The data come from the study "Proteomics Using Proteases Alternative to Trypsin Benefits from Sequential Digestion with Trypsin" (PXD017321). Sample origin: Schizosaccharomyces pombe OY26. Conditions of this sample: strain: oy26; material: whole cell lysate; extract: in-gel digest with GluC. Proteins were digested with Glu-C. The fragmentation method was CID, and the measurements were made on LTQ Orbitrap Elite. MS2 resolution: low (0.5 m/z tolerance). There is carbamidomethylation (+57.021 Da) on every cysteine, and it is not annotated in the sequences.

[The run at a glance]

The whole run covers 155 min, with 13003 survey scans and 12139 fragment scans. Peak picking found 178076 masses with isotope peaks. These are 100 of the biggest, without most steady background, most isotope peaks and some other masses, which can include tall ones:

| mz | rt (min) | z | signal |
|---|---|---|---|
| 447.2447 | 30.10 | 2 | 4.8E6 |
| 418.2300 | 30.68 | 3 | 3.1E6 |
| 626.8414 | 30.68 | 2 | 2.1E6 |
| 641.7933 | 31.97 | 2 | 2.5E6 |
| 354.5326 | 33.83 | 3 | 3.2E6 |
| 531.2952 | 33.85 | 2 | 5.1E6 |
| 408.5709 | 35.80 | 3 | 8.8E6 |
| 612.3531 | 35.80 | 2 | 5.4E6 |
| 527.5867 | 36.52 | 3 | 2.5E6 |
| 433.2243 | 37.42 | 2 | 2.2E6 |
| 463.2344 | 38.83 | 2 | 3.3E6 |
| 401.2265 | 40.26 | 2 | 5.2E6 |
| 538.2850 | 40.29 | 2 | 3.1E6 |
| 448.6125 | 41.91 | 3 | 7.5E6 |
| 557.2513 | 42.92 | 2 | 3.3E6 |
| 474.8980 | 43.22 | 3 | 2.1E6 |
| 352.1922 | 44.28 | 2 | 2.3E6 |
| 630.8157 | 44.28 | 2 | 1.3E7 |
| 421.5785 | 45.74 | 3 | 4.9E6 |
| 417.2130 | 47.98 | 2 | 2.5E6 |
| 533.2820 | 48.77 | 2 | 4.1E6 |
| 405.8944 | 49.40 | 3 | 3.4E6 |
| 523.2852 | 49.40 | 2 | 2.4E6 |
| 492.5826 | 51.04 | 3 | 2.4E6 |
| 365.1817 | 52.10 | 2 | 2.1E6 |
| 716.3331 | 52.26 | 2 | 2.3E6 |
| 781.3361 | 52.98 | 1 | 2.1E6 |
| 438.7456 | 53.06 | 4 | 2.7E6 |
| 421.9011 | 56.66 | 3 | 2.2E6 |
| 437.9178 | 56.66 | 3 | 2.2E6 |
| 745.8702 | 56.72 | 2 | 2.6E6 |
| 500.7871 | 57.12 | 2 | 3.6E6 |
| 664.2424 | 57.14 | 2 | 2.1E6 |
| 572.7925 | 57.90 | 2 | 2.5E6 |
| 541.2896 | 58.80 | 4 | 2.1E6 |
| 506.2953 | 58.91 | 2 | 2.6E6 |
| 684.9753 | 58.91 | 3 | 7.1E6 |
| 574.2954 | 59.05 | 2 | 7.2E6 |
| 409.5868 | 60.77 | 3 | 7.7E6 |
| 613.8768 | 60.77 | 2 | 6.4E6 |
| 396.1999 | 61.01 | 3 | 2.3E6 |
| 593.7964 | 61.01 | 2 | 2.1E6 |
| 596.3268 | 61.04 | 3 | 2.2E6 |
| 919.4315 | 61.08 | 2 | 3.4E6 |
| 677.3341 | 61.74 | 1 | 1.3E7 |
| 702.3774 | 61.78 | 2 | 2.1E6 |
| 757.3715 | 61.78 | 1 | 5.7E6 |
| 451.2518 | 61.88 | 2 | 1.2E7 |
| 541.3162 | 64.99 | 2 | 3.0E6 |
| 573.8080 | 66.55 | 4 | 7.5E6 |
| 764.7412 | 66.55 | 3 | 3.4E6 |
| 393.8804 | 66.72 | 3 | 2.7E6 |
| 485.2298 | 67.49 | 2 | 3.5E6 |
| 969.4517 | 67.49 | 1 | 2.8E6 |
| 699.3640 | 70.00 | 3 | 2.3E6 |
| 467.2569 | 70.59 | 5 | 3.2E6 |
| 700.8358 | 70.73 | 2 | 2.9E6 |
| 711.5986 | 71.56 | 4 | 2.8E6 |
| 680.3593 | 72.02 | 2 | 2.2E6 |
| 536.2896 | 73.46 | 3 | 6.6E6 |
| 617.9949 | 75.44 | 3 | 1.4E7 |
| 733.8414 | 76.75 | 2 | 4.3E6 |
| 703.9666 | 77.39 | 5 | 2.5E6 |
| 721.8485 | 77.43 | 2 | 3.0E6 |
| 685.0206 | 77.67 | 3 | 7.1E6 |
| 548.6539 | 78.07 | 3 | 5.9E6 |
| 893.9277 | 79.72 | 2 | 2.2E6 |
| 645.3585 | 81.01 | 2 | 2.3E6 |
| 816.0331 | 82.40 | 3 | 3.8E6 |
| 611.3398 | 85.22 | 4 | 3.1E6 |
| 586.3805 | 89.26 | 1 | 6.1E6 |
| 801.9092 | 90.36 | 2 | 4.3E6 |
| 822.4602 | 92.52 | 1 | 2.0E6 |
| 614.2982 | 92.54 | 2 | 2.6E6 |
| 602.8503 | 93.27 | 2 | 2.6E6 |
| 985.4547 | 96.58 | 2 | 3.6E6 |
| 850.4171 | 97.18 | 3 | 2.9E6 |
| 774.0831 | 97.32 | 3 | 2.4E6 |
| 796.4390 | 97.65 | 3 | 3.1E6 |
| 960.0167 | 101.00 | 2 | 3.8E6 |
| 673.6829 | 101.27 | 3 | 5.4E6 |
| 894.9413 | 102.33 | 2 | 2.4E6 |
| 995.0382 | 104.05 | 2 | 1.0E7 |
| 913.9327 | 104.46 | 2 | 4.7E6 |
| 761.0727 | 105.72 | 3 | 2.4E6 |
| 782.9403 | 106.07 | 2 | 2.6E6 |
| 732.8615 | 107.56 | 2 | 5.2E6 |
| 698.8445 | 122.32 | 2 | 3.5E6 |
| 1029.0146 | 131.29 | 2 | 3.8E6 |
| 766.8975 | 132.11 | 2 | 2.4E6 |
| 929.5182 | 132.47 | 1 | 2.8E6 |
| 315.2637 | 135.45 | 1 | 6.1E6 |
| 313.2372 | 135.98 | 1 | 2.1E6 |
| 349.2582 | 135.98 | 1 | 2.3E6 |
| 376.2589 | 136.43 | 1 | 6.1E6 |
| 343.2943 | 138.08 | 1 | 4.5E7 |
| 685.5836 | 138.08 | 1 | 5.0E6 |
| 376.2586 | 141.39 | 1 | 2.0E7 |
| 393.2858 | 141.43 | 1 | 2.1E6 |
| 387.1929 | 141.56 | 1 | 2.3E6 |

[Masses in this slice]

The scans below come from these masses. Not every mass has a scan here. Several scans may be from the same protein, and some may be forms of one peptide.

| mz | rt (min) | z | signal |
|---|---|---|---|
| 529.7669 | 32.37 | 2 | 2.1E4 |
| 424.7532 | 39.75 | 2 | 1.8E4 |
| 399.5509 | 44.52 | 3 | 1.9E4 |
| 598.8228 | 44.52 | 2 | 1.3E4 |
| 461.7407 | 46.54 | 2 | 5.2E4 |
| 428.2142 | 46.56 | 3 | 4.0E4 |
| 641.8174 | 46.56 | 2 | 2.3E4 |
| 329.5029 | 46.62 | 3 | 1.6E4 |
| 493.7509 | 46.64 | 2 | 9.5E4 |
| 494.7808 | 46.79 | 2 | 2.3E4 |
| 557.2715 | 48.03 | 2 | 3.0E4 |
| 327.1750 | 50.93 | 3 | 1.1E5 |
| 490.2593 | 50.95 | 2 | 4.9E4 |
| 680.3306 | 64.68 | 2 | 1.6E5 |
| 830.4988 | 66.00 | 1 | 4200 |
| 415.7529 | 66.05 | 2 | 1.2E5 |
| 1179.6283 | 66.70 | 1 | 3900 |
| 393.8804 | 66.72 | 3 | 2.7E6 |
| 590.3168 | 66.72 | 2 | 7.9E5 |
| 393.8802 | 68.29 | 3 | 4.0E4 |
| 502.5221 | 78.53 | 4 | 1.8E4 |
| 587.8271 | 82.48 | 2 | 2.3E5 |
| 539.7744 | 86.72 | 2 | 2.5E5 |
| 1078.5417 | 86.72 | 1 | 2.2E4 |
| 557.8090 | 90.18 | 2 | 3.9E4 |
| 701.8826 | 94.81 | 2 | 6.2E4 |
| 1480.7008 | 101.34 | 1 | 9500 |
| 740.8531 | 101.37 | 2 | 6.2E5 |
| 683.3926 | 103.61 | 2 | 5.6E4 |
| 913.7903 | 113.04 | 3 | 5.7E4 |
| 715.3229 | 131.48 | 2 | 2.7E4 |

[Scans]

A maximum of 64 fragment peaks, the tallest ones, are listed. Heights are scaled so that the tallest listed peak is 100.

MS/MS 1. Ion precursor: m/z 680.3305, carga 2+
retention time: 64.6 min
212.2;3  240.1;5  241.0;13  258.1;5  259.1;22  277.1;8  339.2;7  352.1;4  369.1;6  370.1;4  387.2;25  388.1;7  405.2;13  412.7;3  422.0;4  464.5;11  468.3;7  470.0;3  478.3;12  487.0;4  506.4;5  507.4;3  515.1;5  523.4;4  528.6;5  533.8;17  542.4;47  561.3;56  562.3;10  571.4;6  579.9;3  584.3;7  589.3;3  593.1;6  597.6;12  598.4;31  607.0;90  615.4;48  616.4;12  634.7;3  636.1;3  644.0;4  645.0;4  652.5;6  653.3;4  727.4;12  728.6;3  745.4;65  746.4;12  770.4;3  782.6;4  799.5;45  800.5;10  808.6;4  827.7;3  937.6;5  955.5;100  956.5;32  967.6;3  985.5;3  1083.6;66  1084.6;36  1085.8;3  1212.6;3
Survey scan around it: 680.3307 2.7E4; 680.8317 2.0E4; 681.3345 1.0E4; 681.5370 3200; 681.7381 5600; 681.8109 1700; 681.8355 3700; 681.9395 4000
Peak labels: {"277.1": "y2 +EE", "615.4": "y5 +PIQ", "799.5": "y7 +PS", "955.5": "y8 +R", "1084.6": "y9 +E", "561.3": "b5", "745.4": "b7 +PS", "1083.6": "b10 +PIQ", "542.4": "b10²⁺", "1212.6": "b11 +E", "607.0": "b11²⁺", "727.4": "b7-H2O", "259.1": "y2-H2O or b3-NH3", "387.2": "b4-H2O or y3-H2O", "405.2": "y3 or b4", "478.3": "y8²⁺ or b9²⁺", "562.3": "b5 iso1", "746.4": "b7 iso1", "800.5": "y7 iso1", "956.5": "y8 iso1"}
Proposed sequence: AGFERPSPIQEE, 0.99
Protein: Putative ATP-dependent RNA helicase ste13 (ste13, Q09181)

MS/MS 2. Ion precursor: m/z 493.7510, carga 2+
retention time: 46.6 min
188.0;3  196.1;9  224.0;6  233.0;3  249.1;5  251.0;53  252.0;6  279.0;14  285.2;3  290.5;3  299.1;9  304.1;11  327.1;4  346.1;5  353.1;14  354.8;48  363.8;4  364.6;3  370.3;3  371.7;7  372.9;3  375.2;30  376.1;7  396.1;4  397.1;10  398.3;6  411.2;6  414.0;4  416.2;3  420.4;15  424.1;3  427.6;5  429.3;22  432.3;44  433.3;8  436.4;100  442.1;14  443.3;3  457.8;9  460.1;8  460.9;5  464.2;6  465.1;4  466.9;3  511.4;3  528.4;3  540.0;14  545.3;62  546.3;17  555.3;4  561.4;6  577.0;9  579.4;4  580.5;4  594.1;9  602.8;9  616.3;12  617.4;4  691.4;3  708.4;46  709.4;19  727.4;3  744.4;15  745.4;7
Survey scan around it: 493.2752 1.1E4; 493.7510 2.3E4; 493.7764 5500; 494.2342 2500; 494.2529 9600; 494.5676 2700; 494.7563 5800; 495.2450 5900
Peak labels: {"304.1": "y2 +RE", "432.3": "y3 +K", "545.3": "y4 +L", "708.4": "y5 +Y", "354.8": "y5²⁺", "436.4": "y6²⁺ +Y", "279.0": "b2 +DY", "442.1": "b3 +Y", "555.3": "b4 +L", "420.4": "b6²⁺ +KR", "528.4": "y4-NH3", "691.4": "y5-NH3", "424.1": "b3-H2O", "251.0": "a2", "433.3": "y3 iso1", "443.3": "b3 iso1", "546.3": "y4 iso1", "709.4": "y5 iso1"}
Proposed sequence: DYYLKRE, 0.99
Protein: Putative ATP-dependent RNA helicase ste13 (ste13, Q09181)

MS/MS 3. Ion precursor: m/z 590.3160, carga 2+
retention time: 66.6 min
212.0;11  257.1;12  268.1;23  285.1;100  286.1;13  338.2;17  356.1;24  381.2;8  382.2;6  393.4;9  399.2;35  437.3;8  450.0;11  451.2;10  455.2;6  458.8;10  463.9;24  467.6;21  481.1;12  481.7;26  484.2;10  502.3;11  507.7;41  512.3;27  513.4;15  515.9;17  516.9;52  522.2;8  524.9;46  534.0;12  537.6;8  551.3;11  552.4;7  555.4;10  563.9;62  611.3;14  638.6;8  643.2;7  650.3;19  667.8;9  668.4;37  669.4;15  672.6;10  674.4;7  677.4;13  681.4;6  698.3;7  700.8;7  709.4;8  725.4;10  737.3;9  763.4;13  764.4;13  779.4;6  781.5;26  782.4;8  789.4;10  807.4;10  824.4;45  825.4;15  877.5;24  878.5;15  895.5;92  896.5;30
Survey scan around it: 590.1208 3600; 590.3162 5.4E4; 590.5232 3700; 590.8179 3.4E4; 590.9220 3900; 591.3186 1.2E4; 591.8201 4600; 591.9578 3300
Peak labels: {"356.1": "y3 +HSL", "455.2": "y4 +V", "668.4": "y6 +VN", "781.5": "y7 +I", "895.5": "y8 +N", "516.9": "y9²⁺ +H", "285.1": "b2 +FH", "399.2": "b3 +N", "512.3": "b4 +I", "611.3": "b5 +V", "725.4": "b6 +N", "824.4": "b7 +V", "524.9": "b9²⁺ +HS", "338.2": "y3-H2O", "437.3": "y4-H2O", "650.3": "y6-H2O", "763.4": "y7-H2O", "764.4": "y7-NH3", "877.5": "y8-H2O", "381.2": "b3-H2O", "807.4": "b7-NH3", "257.1": "a2", "484.2": "a4", "669.4": "y6 iso1", "782.4": "y7 iso1", "825.4": "b7 iso1", "878.5": "y8-H2O iso1", "896.5": "y8 iso1"}
Proposed sequence: FHNIVNVHSL, 0.99
Protein: Triosephosphate isomerase (tpi1, P07669)

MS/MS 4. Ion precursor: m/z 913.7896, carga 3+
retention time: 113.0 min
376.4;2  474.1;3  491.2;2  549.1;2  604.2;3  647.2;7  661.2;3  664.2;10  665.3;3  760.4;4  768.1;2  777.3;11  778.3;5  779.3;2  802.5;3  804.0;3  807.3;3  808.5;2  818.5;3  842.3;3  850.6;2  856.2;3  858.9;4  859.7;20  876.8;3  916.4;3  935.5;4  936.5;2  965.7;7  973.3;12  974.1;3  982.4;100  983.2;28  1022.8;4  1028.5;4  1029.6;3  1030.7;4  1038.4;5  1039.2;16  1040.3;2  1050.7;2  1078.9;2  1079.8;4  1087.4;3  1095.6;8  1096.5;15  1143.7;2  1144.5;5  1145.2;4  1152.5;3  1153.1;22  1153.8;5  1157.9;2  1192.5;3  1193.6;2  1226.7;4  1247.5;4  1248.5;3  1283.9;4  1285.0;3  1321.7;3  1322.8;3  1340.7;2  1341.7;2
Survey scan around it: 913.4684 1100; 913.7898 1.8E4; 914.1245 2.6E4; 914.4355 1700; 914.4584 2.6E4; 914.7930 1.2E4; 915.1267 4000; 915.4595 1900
Peak labels: {"807.3": "y7", "935.5": "y8 +K", "982.4": "y18²⁺", "1095.6": "y20²⁺ +NI", "1153.1": "y21²⁺ +N", "664.2": "b5", "777.3": "b6 +I", "604.2": "y5-H2O", "973.3": "y18-H2O²⁺ or y18-NH3²⁺", "665.3": "b5 iso1", "778.3": "b6 iso1", "808.5": "y7 iso1", "936.5": "y8 iso1"}
Proposed sequence: (+42.01)-MDFNNIPLATIKSSDDKGKDFIVE, 0.90
Protein: Myo-inositol transporter 2 (itr2, P87110)

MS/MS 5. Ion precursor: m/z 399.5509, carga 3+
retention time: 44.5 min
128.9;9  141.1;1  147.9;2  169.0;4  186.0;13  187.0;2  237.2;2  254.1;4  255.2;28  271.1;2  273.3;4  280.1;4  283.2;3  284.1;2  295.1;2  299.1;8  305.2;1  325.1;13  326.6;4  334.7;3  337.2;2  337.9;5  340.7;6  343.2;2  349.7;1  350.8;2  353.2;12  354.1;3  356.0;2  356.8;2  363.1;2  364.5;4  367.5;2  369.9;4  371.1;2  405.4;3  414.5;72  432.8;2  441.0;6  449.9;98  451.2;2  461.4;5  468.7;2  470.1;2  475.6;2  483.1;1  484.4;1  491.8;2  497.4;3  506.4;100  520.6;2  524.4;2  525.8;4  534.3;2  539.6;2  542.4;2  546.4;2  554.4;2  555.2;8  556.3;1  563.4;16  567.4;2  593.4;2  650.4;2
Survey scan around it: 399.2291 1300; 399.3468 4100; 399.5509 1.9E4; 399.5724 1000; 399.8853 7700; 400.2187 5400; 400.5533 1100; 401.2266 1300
Peak labels: {"147.9": "y1 +E", "414.5": "y7²⁺", "449.9": "y8²⁺ +A", "506.4": "y9²⁺ +I", "563.4": "y10²⁺ +N", "186.0": "b2 +AN", "299.1": "b3 +I", "468.7": "b9²⁺", "353.2": "b4-NH3", "354.1": "b4-NH3 iso1"}
Proposed sequence: ANIAATTRHLE, 0.99
Protein: Syntaxin-like protein psy1 (psy1, Q9USH7)

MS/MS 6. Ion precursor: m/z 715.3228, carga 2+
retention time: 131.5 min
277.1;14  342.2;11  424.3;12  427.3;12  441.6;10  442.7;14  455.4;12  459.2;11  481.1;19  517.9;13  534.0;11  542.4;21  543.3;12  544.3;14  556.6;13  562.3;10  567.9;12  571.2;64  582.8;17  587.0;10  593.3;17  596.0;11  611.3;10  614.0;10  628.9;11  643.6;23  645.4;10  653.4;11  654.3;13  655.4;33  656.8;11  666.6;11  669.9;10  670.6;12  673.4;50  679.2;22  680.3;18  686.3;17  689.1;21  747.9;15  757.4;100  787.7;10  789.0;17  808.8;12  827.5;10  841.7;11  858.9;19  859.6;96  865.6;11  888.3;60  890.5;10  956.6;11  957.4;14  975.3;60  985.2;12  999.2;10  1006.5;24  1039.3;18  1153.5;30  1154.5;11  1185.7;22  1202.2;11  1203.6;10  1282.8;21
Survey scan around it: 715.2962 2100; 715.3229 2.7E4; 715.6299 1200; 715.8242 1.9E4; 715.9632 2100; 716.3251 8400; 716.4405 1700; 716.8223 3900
Peak labels: {"277.1": "y2 +EE", "424.3": "y3 +F", "571.2": "y4 +F", "757.4": "y6 +GE", "888.3": "y7 +M", "975.3": "y8 +S", "342.2": "b3 +MIP", "455.4": "b4 +L", "542.4": "b5 +S", "673.4": "b6 +M", "859.6": "b8 +GE", "1006.5": "b9 +F", "1153.5": "b10 +F", "957.4": "y8-H2O", "655.4": "b6-H2O", "427.3": "a4", "645.4": "a6", "1154.5": "b10 iso1"}
Proposed sequence: MIPLSMGEFFEE, 0.99
Protein: Syntaxin-like protein psy1 (psy1, Q9USH7)

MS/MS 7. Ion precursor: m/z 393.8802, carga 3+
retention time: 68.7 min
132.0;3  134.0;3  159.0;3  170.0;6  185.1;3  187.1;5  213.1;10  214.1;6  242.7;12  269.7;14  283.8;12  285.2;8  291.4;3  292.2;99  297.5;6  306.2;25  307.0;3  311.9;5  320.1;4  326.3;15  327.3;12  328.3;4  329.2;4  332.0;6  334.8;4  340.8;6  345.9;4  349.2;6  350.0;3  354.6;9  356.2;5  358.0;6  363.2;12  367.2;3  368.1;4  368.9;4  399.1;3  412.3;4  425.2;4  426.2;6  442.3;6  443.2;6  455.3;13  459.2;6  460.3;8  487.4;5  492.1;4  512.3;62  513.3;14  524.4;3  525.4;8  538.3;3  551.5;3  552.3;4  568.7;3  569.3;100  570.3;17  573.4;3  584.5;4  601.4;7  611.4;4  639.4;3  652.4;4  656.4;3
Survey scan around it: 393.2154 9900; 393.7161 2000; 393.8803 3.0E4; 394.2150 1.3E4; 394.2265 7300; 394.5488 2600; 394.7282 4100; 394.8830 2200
The same neutral mass as scan 3, in a different charge state, but 2 min later. The peaks in common include scan 3's b4, b5, y3 and y4.
Peak labels: {"356.2": "y3 +HSL", "455.3": "y4 +V", "569.3": "y5 +N", "512.3": "b4", "611.4": "b5 +V", "306.2": "b5²⁺", "363.2": "b6²⁺ +N", "354.6": "b6-H2O²⁺ or b6-NH3²⁺", "513.3": "b4 iso1", "570.3": "y5 iso1"}
Proposed sequence: FHNIVNVHSL, 0.99
Protein: Triosephosphate isomerase (tpi1, P07669)

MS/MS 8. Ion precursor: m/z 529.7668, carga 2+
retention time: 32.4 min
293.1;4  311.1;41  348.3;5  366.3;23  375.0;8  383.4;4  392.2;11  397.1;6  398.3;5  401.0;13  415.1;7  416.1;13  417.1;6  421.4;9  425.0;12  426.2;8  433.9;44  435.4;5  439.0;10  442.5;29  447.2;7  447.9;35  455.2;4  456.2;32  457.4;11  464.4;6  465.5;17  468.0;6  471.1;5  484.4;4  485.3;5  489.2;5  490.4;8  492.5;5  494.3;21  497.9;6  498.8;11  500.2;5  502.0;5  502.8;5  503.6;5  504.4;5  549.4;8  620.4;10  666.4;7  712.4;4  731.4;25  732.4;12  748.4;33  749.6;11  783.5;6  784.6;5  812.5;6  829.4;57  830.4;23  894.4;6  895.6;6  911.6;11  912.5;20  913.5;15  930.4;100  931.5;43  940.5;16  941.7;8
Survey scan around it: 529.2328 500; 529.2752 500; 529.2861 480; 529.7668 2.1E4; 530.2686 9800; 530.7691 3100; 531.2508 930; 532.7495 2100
Peak labels: {"311.1": "y2 +YE", "666.4": "y5 +RAQ", "829.4": "y6 +Y", "930.4": "y7 +T", "549.4": "b4", "620.4": "b5 +A", "748.4": "b6 +Q", "375.0": "b6²⁺", "911.6": "b7 +Y", "456.2": "b7²⁺", "293.1": "y2-H2O", "731.4": "b6-NH3", "894.4": "b7-NH3", "732.4": "b6-NH3 iso1", "749.6": "b6 iso1", "830.4": "y6 iso1", "931.5": "y7 iso1"}
Proposed sequence: KTYRAQYE, 0.99
Protein: Syntaxin-like protein psy1 (psy1, Q9USH7)

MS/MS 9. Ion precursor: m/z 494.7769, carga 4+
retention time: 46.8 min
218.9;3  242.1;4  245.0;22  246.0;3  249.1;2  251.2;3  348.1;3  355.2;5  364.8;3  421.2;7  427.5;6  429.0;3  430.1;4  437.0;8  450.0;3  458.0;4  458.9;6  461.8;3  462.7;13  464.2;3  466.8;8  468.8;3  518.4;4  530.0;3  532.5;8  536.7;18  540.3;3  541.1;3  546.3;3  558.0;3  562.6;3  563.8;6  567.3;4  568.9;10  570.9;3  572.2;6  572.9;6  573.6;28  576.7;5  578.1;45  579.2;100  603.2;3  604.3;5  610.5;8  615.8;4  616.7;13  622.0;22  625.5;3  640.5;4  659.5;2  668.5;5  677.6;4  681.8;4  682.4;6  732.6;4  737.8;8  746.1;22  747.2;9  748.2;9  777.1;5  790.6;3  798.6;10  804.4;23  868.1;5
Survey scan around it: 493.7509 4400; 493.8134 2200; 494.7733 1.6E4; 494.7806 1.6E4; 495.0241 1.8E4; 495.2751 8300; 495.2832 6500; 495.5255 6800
Peak labels: none made
Proposed sequence: no confident match

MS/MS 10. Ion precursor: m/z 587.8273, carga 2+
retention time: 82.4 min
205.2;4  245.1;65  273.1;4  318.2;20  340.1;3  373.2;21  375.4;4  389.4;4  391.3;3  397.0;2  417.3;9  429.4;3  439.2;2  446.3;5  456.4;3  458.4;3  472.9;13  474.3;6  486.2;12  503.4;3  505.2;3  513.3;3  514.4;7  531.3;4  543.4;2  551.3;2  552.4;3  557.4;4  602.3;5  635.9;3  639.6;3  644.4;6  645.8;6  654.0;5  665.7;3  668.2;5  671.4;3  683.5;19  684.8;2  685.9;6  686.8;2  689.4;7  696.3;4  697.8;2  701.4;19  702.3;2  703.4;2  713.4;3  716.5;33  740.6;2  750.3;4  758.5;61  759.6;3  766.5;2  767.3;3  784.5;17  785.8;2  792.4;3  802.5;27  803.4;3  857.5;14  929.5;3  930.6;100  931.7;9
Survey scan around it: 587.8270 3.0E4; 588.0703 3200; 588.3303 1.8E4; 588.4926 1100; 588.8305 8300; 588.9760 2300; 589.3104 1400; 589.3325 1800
Peak labels: {"245.1": "y2 +PE", "373.2": "y3 +K", "644.4": "y6 +ASL", "701.4": "y7 +G", "758.5": "y8 +G", "857.5": "y9 +V", "205.2": "b2 +GF", "318.2": "b3 +L", "417.3": "b4 +V", "474.3": "b5 +G", "531.3": "b6 +G", "602.3": "b7 +A", "689.4": "b8 +S", "802.5": "b9 +L", "930.6": "b10 +K", "683.5": "y7-H2O", "456.4": "b5-H2O", "513.3": "b6-H2O", "671.4": "b8-H2O", "784.5": "b9-H2O", "446.3": "a5", "486.2": "y4 or y10²⁺", "702.3": "y7 iso1", "759.6": "y8 iso1", "803.4": "b9 iso1", "931.7": "b10 iso1"}
Proposed sequence: GFLVGGASLKPE, 0.99
Protein: Triosephosphate isomerase (tpi1, P07669)

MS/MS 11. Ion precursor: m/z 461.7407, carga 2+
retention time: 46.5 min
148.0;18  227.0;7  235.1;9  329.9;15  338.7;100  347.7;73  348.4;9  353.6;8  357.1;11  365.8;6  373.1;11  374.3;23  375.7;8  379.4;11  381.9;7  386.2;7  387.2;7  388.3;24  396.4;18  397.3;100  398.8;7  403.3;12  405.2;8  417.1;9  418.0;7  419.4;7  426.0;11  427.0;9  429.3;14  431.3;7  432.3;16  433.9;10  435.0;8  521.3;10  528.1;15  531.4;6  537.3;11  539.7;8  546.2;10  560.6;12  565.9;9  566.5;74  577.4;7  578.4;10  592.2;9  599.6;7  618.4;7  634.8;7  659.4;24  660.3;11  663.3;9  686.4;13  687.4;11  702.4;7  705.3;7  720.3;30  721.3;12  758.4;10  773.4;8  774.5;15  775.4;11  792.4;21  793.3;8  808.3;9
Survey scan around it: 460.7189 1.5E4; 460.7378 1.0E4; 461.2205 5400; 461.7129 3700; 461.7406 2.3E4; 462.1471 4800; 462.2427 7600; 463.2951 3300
Peak labels: {"148.0": "y1 +E", "403.3": "y3 +RV", "566.5": "y4 +Y", "405.2": "y6²⁺ +SR", "357.1": "b3 +(+42.01)-ASR", "338.7": "b5²⁺ +YR", "386.2": "y3-NH3", "705.3": "y5-NH3", "792.4": "y6-NH3", "659.4": "b5-NH3", "758.4": "b6-NH3", "660.3": "b5-NH3 iso1", "793.3": "y6-NH3 iso1"}
Proposed sequence: (+42.01)-ASRYRVE, 0.90
Protein: IMP-specific 5'-nucleotidase 1 (isn1, O14349)

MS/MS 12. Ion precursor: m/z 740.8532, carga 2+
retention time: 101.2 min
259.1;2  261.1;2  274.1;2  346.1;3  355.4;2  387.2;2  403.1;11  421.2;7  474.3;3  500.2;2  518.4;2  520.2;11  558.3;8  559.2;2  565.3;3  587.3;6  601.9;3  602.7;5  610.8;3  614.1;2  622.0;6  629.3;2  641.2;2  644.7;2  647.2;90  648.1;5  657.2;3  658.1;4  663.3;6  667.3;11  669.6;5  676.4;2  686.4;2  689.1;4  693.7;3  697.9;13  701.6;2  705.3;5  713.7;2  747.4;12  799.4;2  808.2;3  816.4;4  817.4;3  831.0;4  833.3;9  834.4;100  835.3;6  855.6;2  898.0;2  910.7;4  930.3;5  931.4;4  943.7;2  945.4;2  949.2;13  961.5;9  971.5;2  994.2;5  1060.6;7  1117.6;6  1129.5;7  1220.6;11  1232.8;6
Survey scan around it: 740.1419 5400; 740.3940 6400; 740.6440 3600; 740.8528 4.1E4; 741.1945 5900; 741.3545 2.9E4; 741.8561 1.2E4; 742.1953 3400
Peak labels: {"261.1": "y2 +LE", "647.2": "y5 +PEC", "833.3": "y7 +VS", "961.5": "y8 +K", "1117.6": "y10 +GV", "676.4": "y12²⁺ +FS", "520.2": "b5", "747.4": "b7 +KV", "834.4": "b8 +S", "1220.6": "b11 +PEC", "629.3": "y5-H2O", "259.1": "b2-H2O", "346.1": "b3-H2O", "403.1": "b4-H2O or y3-H2O", "667.3": "b12²⁺ or y12-H2O²⁺", "648.1": "y5 iso1", "835.3": "b8 iso1"}
Proposed sequence: (+42.01)-SFSGVKVSPECLE, 0.99
Protein: Cofilin (cof1, P78929)

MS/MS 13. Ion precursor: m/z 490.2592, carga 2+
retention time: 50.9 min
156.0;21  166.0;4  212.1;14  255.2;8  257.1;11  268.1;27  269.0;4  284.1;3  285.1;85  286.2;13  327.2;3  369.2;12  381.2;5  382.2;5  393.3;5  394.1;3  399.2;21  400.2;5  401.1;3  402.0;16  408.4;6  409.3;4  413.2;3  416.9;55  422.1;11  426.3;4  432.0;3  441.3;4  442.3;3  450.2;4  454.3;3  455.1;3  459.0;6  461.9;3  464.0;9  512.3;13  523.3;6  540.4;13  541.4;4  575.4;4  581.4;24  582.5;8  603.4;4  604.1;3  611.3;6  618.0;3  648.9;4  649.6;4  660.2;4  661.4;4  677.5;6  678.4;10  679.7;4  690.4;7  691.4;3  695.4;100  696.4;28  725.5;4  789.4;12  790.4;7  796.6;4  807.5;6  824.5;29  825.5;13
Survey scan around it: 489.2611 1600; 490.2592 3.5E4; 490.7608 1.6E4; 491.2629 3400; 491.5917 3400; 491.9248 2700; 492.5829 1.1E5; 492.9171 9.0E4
Compared with scan 3, the neutral mass is about 200.11 Da lighter. Shared peaks include that scan's b2, b3, b4, b5, b6 and b7. Moved by the same mass, divided by the ion's charge: that scan's y3 to 156.0 (y1 here), y4 to 255.2 (y2 here), y7 to 581.4 (y5 here), y8 to 695.4 (y6 here), y9²⁺ to 416.9 (y7²⁺ here).
Peak labels: {"156.0": "y1 +H", "255.2": "y2 +V", "369.2": "y3 +N", "581.4": "y5 +IV", "695.4": "y6 +N", "416.9": "y7²⁺ +H", "285.1": "b2 +FH", "399.2": "b3 +N", "512.3": "b4 +I", "611.3": "b5 +V", "725.5": "b6 +N", "824.5": "b7 +V", "677.5": "y6-H2O", "678.4": "y6-NH3", "268.1": "b2-NH3", "381.2": "b3-H2O", "807.5": "b7-NH3", "257.1": "a2", "400.2": "b3 iso1", "582.5": "y5 iso1", "696.4": "y6 iso1", "825.5": "b7 iso1"}
Proposed sequence: FHNIVNVH, 0.99
Protein: Triosephosphate isomerase (tpi1, P07669)

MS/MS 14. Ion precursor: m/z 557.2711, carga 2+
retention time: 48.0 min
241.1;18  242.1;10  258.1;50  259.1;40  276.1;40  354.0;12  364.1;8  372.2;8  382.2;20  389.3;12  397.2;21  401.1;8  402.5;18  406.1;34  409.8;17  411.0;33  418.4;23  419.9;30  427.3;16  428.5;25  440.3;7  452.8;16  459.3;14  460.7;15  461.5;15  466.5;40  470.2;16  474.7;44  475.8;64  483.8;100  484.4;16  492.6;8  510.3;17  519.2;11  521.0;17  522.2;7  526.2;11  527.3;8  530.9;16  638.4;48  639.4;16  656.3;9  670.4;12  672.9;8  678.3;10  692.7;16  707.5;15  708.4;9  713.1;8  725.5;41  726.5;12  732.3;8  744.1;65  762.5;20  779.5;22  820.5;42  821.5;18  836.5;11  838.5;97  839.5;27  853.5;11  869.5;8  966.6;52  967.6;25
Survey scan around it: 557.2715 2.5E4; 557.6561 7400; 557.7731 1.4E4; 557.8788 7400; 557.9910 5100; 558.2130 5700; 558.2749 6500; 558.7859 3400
Peak labels: {"276.1": "y2 +QE", "389.3": "y3 +L", "732.3": "y6 +QQS", "869.5": "y7 +H", "382.2": "b3 +MLH", "510.3": "b4 +Q", "638.4": "b5 +Q", "725.5": "b6 +S", "838.5": "b7 +L", "966.6": "b8 +Q", "483.8": "b8²⁺", "372.2": "y3-NH3", "707.5": "b6-H2O", "820.5": "b7-H2O", "639.4": "b5 iso1", "726.5": "b6 iso1", "839.5": "b7 iso1", "967.6": "b8 iso1"}
Proposed sequence: MLHQQSLQE, 0.99
Protein: Syntaxin-like protein psy1 (psy1, Q9USH7)

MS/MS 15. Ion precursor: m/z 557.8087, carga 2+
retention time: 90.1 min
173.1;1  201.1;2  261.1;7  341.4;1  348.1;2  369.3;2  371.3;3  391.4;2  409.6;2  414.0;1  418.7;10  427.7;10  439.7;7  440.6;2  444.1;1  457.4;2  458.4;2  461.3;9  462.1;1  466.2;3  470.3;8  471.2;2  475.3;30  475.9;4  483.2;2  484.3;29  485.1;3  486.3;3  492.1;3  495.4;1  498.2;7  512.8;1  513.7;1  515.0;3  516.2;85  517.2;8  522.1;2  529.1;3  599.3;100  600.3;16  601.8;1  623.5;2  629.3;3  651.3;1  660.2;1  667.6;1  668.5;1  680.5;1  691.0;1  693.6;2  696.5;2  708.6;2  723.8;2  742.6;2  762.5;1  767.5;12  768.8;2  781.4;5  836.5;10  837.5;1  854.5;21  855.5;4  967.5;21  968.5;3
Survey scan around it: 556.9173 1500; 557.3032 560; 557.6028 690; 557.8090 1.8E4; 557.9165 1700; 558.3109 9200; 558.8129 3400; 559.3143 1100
Peak labels: {"261.1": "y2 +LE", "348.1": "y3 +S", "516.2": "y5 +PA", "629.3": "y6 +L", "486.3": "b4", "599.3": "b5 +L", "696.5": "b6 +P", "767.5": "b7 +A", "854.5": "b8 +S", "427.7": "b8²⁺", "967.5": "b9 +L", "484.3": "b9²⁺", "498.2": "y5-H2O", "836.5": "b8-H2O", "418.7": "b8-H2O²⁺", "475.3": "b9-H2O²⁺", "517.2": "y5 iso1", "600.3": "b5 iso1", "855.5": "b8 iso1", "968.5": "b9 iso1"}
Proposed sequence: DTRLLPASLE, 0.99
Protein: mRNA 3'-end-processing protein rna14 (rna14, O14233)

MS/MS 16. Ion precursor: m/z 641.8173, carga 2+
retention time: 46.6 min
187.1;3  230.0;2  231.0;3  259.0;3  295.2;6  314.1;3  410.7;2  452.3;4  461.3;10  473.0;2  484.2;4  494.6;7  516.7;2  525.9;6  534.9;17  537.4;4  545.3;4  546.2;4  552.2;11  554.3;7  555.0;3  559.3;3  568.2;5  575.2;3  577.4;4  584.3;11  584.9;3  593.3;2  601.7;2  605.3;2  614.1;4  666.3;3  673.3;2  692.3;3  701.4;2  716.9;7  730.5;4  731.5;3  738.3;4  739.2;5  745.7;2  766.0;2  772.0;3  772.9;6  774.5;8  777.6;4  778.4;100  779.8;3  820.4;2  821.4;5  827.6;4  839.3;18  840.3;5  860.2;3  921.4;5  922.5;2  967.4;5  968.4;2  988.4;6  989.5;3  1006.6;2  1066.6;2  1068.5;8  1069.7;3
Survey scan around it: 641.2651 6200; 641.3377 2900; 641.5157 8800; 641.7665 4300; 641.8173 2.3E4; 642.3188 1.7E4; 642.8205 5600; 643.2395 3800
Peak labels: {"295.2": "y2 +FE", "738.3": "y6", "839.3": "y7 +T", "967.4": "y8 +K", "1068.5": "y9 +T", "534.9": "y9²⁺", "584.3": "y10²⁺ +V", "545.3": "b5", "701.4": "b6 +R", "988.4": "b9 +GTE", "821.4": "y7-H2O", "187.1": "a2", "840.3": "y7 iso1", "968.4": "y8 iso1", "989.5": "b9 iso1", "1069.7": "y9 iso1"}
Proposed sequence: DVTKTRGTEFE, 0.99
Protein: Putative ATP-dependent RNA helicase ste13 (ste13, Q09181)

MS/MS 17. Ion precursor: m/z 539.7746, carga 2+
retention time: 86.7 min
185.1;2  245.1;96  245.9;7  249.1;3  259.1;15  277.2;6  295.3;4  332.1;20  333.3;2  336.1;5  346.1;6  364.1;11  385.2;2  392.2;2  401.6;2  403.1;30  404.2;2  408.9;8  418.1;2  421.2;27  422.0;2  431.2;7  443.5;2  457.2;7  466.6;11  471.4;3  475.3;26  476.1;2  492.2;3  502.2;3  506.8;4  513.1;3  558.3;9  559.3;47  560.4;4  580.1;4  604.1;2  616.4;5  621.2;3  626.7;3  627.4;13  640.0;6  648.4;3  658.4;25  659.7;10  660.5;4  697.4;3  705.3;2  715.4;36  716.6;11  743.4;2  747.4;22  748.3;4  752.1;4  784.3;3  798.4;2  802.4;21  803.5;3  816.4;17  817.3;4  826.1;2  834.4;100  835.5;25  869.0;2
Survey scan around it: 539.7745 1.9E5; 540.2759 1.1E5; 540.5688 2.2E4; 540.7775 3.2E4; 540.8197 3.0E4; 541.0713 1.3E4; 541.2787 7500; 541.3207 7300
Relative to scan 12, this peptide measures about 402.16 Da lighter. Shared peaks include scan 12's b7 and b8. Shifted by that mass, divided by the ion's charge: scan 12's y5 to 245.1 (y2 here), y7 to 431.2 (y4 here), y8 to 559.3 (y5 here), y10 to 715.4 (y7 here), y12²⁺ to 475.3 (y9²⁺ here).
Peak labels: {"245.1": "y2 +PE", "332.1": "y3 +S", "431.2": "y4 +V", "559.3": "y5 +K", "658.4": "y6 +V", "715.4": "y7 +G", "802.4": "y8 +S", "475.3": "y9²⁺ +F", "277.2": "b2 +(+42.01)-SF", "364.1": "b3 +S", "421.2": "b4 +G", "648.4": "b6 +VK", "747.4": "b7 +V", "834.4": "b8 +S", "697.4": "y7-H2O", "784.3": "y8-H2O", "259.1": "b2-H2O", "346.1": "b3-H2O", "403.1": "b4-H2O", "502.2": "b5-H2O", "816.4": "b8-H2O", "249.1": "a2", "336.1": "a3", "492.2": "a5", "404.2": "b4-H2O iso1", "422.0": "b4 iso1", "560.4": "y5 iso1", "716.6": "y7 iso1", "748.3": "b7 iso1", "803.5": "y8 iso1", "835.5": "b8 iso1"}
Proposed sequence: (+42.01)-SFSGVKVSPE, 0.99
Protein: Cofilin (cof1, P78929)

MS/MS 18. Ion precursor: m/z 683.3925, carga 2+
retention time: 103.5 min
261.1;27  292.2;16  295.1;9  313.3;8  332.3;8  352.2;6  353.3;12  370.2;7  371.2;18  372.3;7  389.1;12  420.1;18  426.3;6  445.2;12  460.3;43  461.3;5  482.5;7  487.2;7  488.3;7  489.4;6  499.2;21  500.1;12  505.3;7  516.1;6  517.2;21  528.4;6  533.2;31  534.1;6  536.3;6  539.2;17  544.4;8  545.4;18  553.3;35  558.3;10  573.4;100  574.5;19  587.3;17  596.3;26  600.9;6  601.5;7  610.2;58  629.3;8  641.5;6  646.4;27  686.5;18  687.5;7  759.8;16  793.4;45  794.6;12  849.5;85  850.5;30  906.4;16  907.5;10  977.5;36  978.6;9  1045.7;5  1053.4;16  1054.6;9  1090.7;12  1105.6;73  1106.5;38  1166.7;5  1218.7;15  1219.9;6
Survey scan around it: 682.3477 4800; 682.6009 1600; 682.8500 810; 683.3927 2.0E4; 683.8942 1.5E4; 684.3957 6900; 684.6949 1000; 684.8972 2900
Peak labels: {"261.1": "y2 +LE", "389.1": "y3 +Q", "517.2": "y4 +Q", "793.4": "y6 +LY", "906.4": "y7 +L", "1053.4": "y8 +F", "1166.7": "y9 +L", "313.3": "b3 +KAL", "460.3": "b4 +F", "573.4": "b5 +L", "686.5": "b6 +L", "849.5": "b7 +Y", "977.5": "b8 +Q", "1105.6": "b9 +Q", "553.3": "b9²⁺", "1218.7": "b10 +L", "371.2": "y3-H2O", "499.2": "y4-H2O", "295.1": "b3-H2O", "461.3": "b4 iso1", "574.5": "b5 iso1", "687.5": "b6 iso1", "850.5": "b7 iso1", "907.5": "y7 iso1", "978.6": "b8 iso1", "1054.6": "y8 iso1", "1106.5": "b9 iso1"}
Proposed sequence: KALFLLYQQLE, 0.99
Protein: RNA-binding protein rnc1 (rnc1, O74919)

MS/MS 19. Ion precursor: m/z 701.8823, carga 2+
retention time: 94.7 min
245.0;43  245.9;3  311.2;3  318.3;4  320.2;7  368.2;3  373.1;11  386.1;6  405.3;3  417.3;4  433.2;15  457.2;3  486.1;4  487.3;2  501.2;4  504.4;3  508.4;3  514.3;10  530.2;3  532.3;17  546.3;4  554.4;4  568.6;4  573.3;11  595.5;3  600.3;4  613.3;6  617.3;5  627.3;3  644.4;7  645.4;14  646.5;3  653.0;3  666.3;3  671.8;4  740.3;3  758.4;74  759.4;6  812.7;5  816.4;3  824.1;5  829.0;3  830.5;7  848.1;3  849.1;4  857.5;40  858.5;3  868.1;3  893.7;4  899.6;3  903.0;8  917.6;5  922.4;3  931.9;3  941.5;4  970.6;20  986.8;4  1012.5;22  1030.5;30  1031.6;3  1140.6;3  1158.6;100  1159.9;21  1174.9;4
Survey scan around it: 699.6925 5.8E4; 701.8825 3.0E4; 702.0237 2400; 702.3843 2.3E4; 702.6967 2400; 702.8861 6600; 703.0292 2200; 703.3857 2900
Compared with scan 10, the neutral mass is about 228.11 Da heavier. Shared peaks include scan 10's y2, y3, y6, y8 and y9. Moved by the same mass: that scan's b2 to 433.2 (b4 here), b3 to 546.3 (b5 here), b4 to 645.4 (b6 here), b6 to 759.4 (b8 here), b7 to 830.5 (b9 here).
Peak labels: {"245.0": "y2 +PE", "373.1": "y3 +K", "573.3": "y5 +SL", "644.4": "y6 +A", "758.4": "y8 +GG", "857.5": "y9 +V", "970.6": "y10 +L", "433.2": "b4", "546.3": "b5 +L", "645.4": "b6 +V", "759.4": "b8 +GG", "830.5": "b9 +A", "917.6": "b10 +S", "1030.5": "b11 +L", "1158.6": "b12 +K", "740.3": "y8-H2O", "1012.5": "b11-H2O", "1140.6": "b12-H2O", "617.3": "a6", "646.5": "b6 iso1", "858.5": "y9 iso1", "1031.6": "b11 iso1"}
Proposed sequence: IDGFLVGGASLKPE, 0.99
Protein: Triosephosphate isomerase (tpi1, P07669)

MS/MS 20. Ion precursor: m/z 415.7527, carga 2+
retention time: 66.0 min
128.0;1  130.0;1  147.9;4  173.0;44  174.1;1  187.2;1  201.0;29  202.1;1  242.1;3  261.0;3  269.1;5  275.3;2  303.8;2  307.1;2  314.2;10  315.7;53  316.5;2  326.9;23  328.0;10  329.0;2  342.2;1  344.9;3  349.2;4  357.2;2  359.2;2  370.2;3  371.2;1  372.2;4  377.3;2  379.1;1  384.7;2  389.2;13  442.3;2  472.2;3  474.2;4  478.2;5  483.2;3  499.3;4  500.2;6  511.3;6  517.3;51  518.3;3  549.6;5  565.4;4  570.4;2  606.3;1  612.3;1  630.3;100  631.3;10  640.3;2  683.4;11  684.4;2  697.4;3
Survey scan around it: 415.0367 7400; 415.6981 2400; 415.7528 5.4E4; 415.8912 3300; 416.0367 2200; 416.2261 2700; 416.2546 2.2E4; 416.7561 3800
Peak labels: {"147.9": "y1 +E", "261.0": "y2 +L", "389.2": "y3 +K", "517.3": "y4 +Q", "630.3": "y5 +I", "315.7": "y5²⁺", "201.0": "b2 +SL", "314.2": "b3 +I", "570.4": "b5 +QK", "683.4": "b6 +L", "499.3": "y4-H2O", "500.2": "y4-NH3", "173.0": "a2", "518.3": "y4 iso1", "631.3": "y5 iso1", "684.4": "b6 iso1"}
Proposed sequence: SLIQKLE, 0.90; LSLKQLE, 0.05
Protein: Putative ATP-dependent RNA helicase ste13 (ste13, Q09181) (or a close relative)

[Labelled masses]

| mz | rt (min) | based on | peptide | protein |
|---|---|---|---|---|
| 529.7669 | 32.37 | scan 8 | KTYRAQYE | psy1 |
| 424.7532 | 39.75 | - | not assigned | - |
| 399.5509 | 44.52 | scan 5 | ANIAATTRHLE | psy1 |
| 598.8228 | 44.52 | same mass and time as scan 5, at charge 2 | ANIAATTRHLE | psy1 |
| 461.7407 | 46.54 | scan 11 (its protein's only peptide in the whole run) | (+42.01)-ASRYRVE | isn1 (rests on one peptide) |
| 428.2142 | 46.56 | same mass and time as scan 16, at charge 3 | DVTKTRGTEFE | ste13 |
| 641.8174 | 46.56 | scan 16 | DVTKTRGTEFE | ste13 |
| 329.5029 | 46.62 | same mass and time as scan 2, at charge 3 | DYYLKRE | ste13 |
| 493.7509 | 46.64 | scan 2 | DYYLKRE | ste13 |
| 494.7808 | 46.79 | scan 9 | not assigned | - |
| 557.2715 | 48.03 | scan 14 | MLHQQSLQE | psy1 |
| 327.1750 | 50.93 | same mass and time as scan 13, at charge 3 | FHNIVNVH | tpi1 |
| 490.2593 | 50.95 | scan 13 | FHNIVNVH | tpi1 |
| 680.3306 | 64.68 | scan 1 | AGFERPSPIQEE | ste13 |
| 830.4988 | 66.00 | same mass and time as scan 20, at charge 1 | SLIQKLE | ste13 (or a close relative) |
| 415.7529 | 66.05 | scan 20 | SLIQKLE | ste13 (or a close relative) |
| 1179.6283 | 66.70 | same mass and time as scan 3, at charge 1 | FHNIVNVHSL | tpi1 |
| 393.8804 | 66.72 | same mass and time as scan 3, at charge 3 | FHNIVNVHSL | tpi1 |
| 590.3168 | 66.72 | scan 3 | FHNIVNVHSL | tpi1 |
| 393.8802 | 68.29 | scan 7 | FHNIVNVHSL | tpi1 |
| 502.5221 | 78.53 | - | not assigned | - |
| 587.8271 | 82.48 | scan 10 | GFLVGGASLKPE | tpi1 |
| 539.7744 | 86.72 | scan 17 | (+42.01)-SFSGVKVSPE | cof1 |
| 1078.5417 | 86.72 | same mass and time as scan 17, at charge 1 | (+42.01)-SFSGVKVSPE | cof1 |
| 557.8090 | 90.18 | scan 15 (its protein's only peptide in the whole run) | DTRLLPASLE | rna14 (rests on one peptide) |
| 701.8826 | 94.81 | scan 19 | IDGFLVGGASLKPE | tpi1 |
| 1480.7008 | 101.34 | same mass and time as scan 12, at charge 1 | (+42.01)-SFSGVKVSPECLE | cof1 |
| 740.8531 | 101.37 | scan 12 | (+42.01)-SFSGVKVSPECLE | cof1 |
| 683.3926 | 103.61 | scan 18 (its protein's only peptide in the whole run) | KALFLLYQQLE | rnc1 (rests on one peptide) |
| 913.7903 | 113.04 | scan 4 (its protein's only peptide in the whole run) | (+42.01)-MDFNNIPLATIKSSDDKGKDFIVE | itr2 (rests on one peptide) |
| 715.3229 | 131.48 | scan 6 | MIPLSMGEFFEE | psy1 |

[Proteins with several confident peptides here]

- Scans 1, 2, 16 and 20: 4 peptides of Putative ATP-dependent RNA helicase ste13 (ste13, Q09181). These scans cover residues 4-10, 37-54 and 62-73 of its 485 residues. 1 of the peptides could also come from a close relative.
- Scans 3, 7, 10, 13 and 19: 4 peptides of Triosephosphate isomerase (tpi1, P07669). These scans cover residues 226-249 of its 249 residues.
- Scans 5, 6, 8 and 14: 4 peptides of Syntaxin-like protein psy1 (psy1, Q9USH7). These scans cover residues 13-24, 44-52, 56-66 and 125-132 of its 284 residues.
- Scans 12 and 17: 2 peptides of Cofilin (cof1, P78929). These scans cover residues 2-14 of its 137 residues.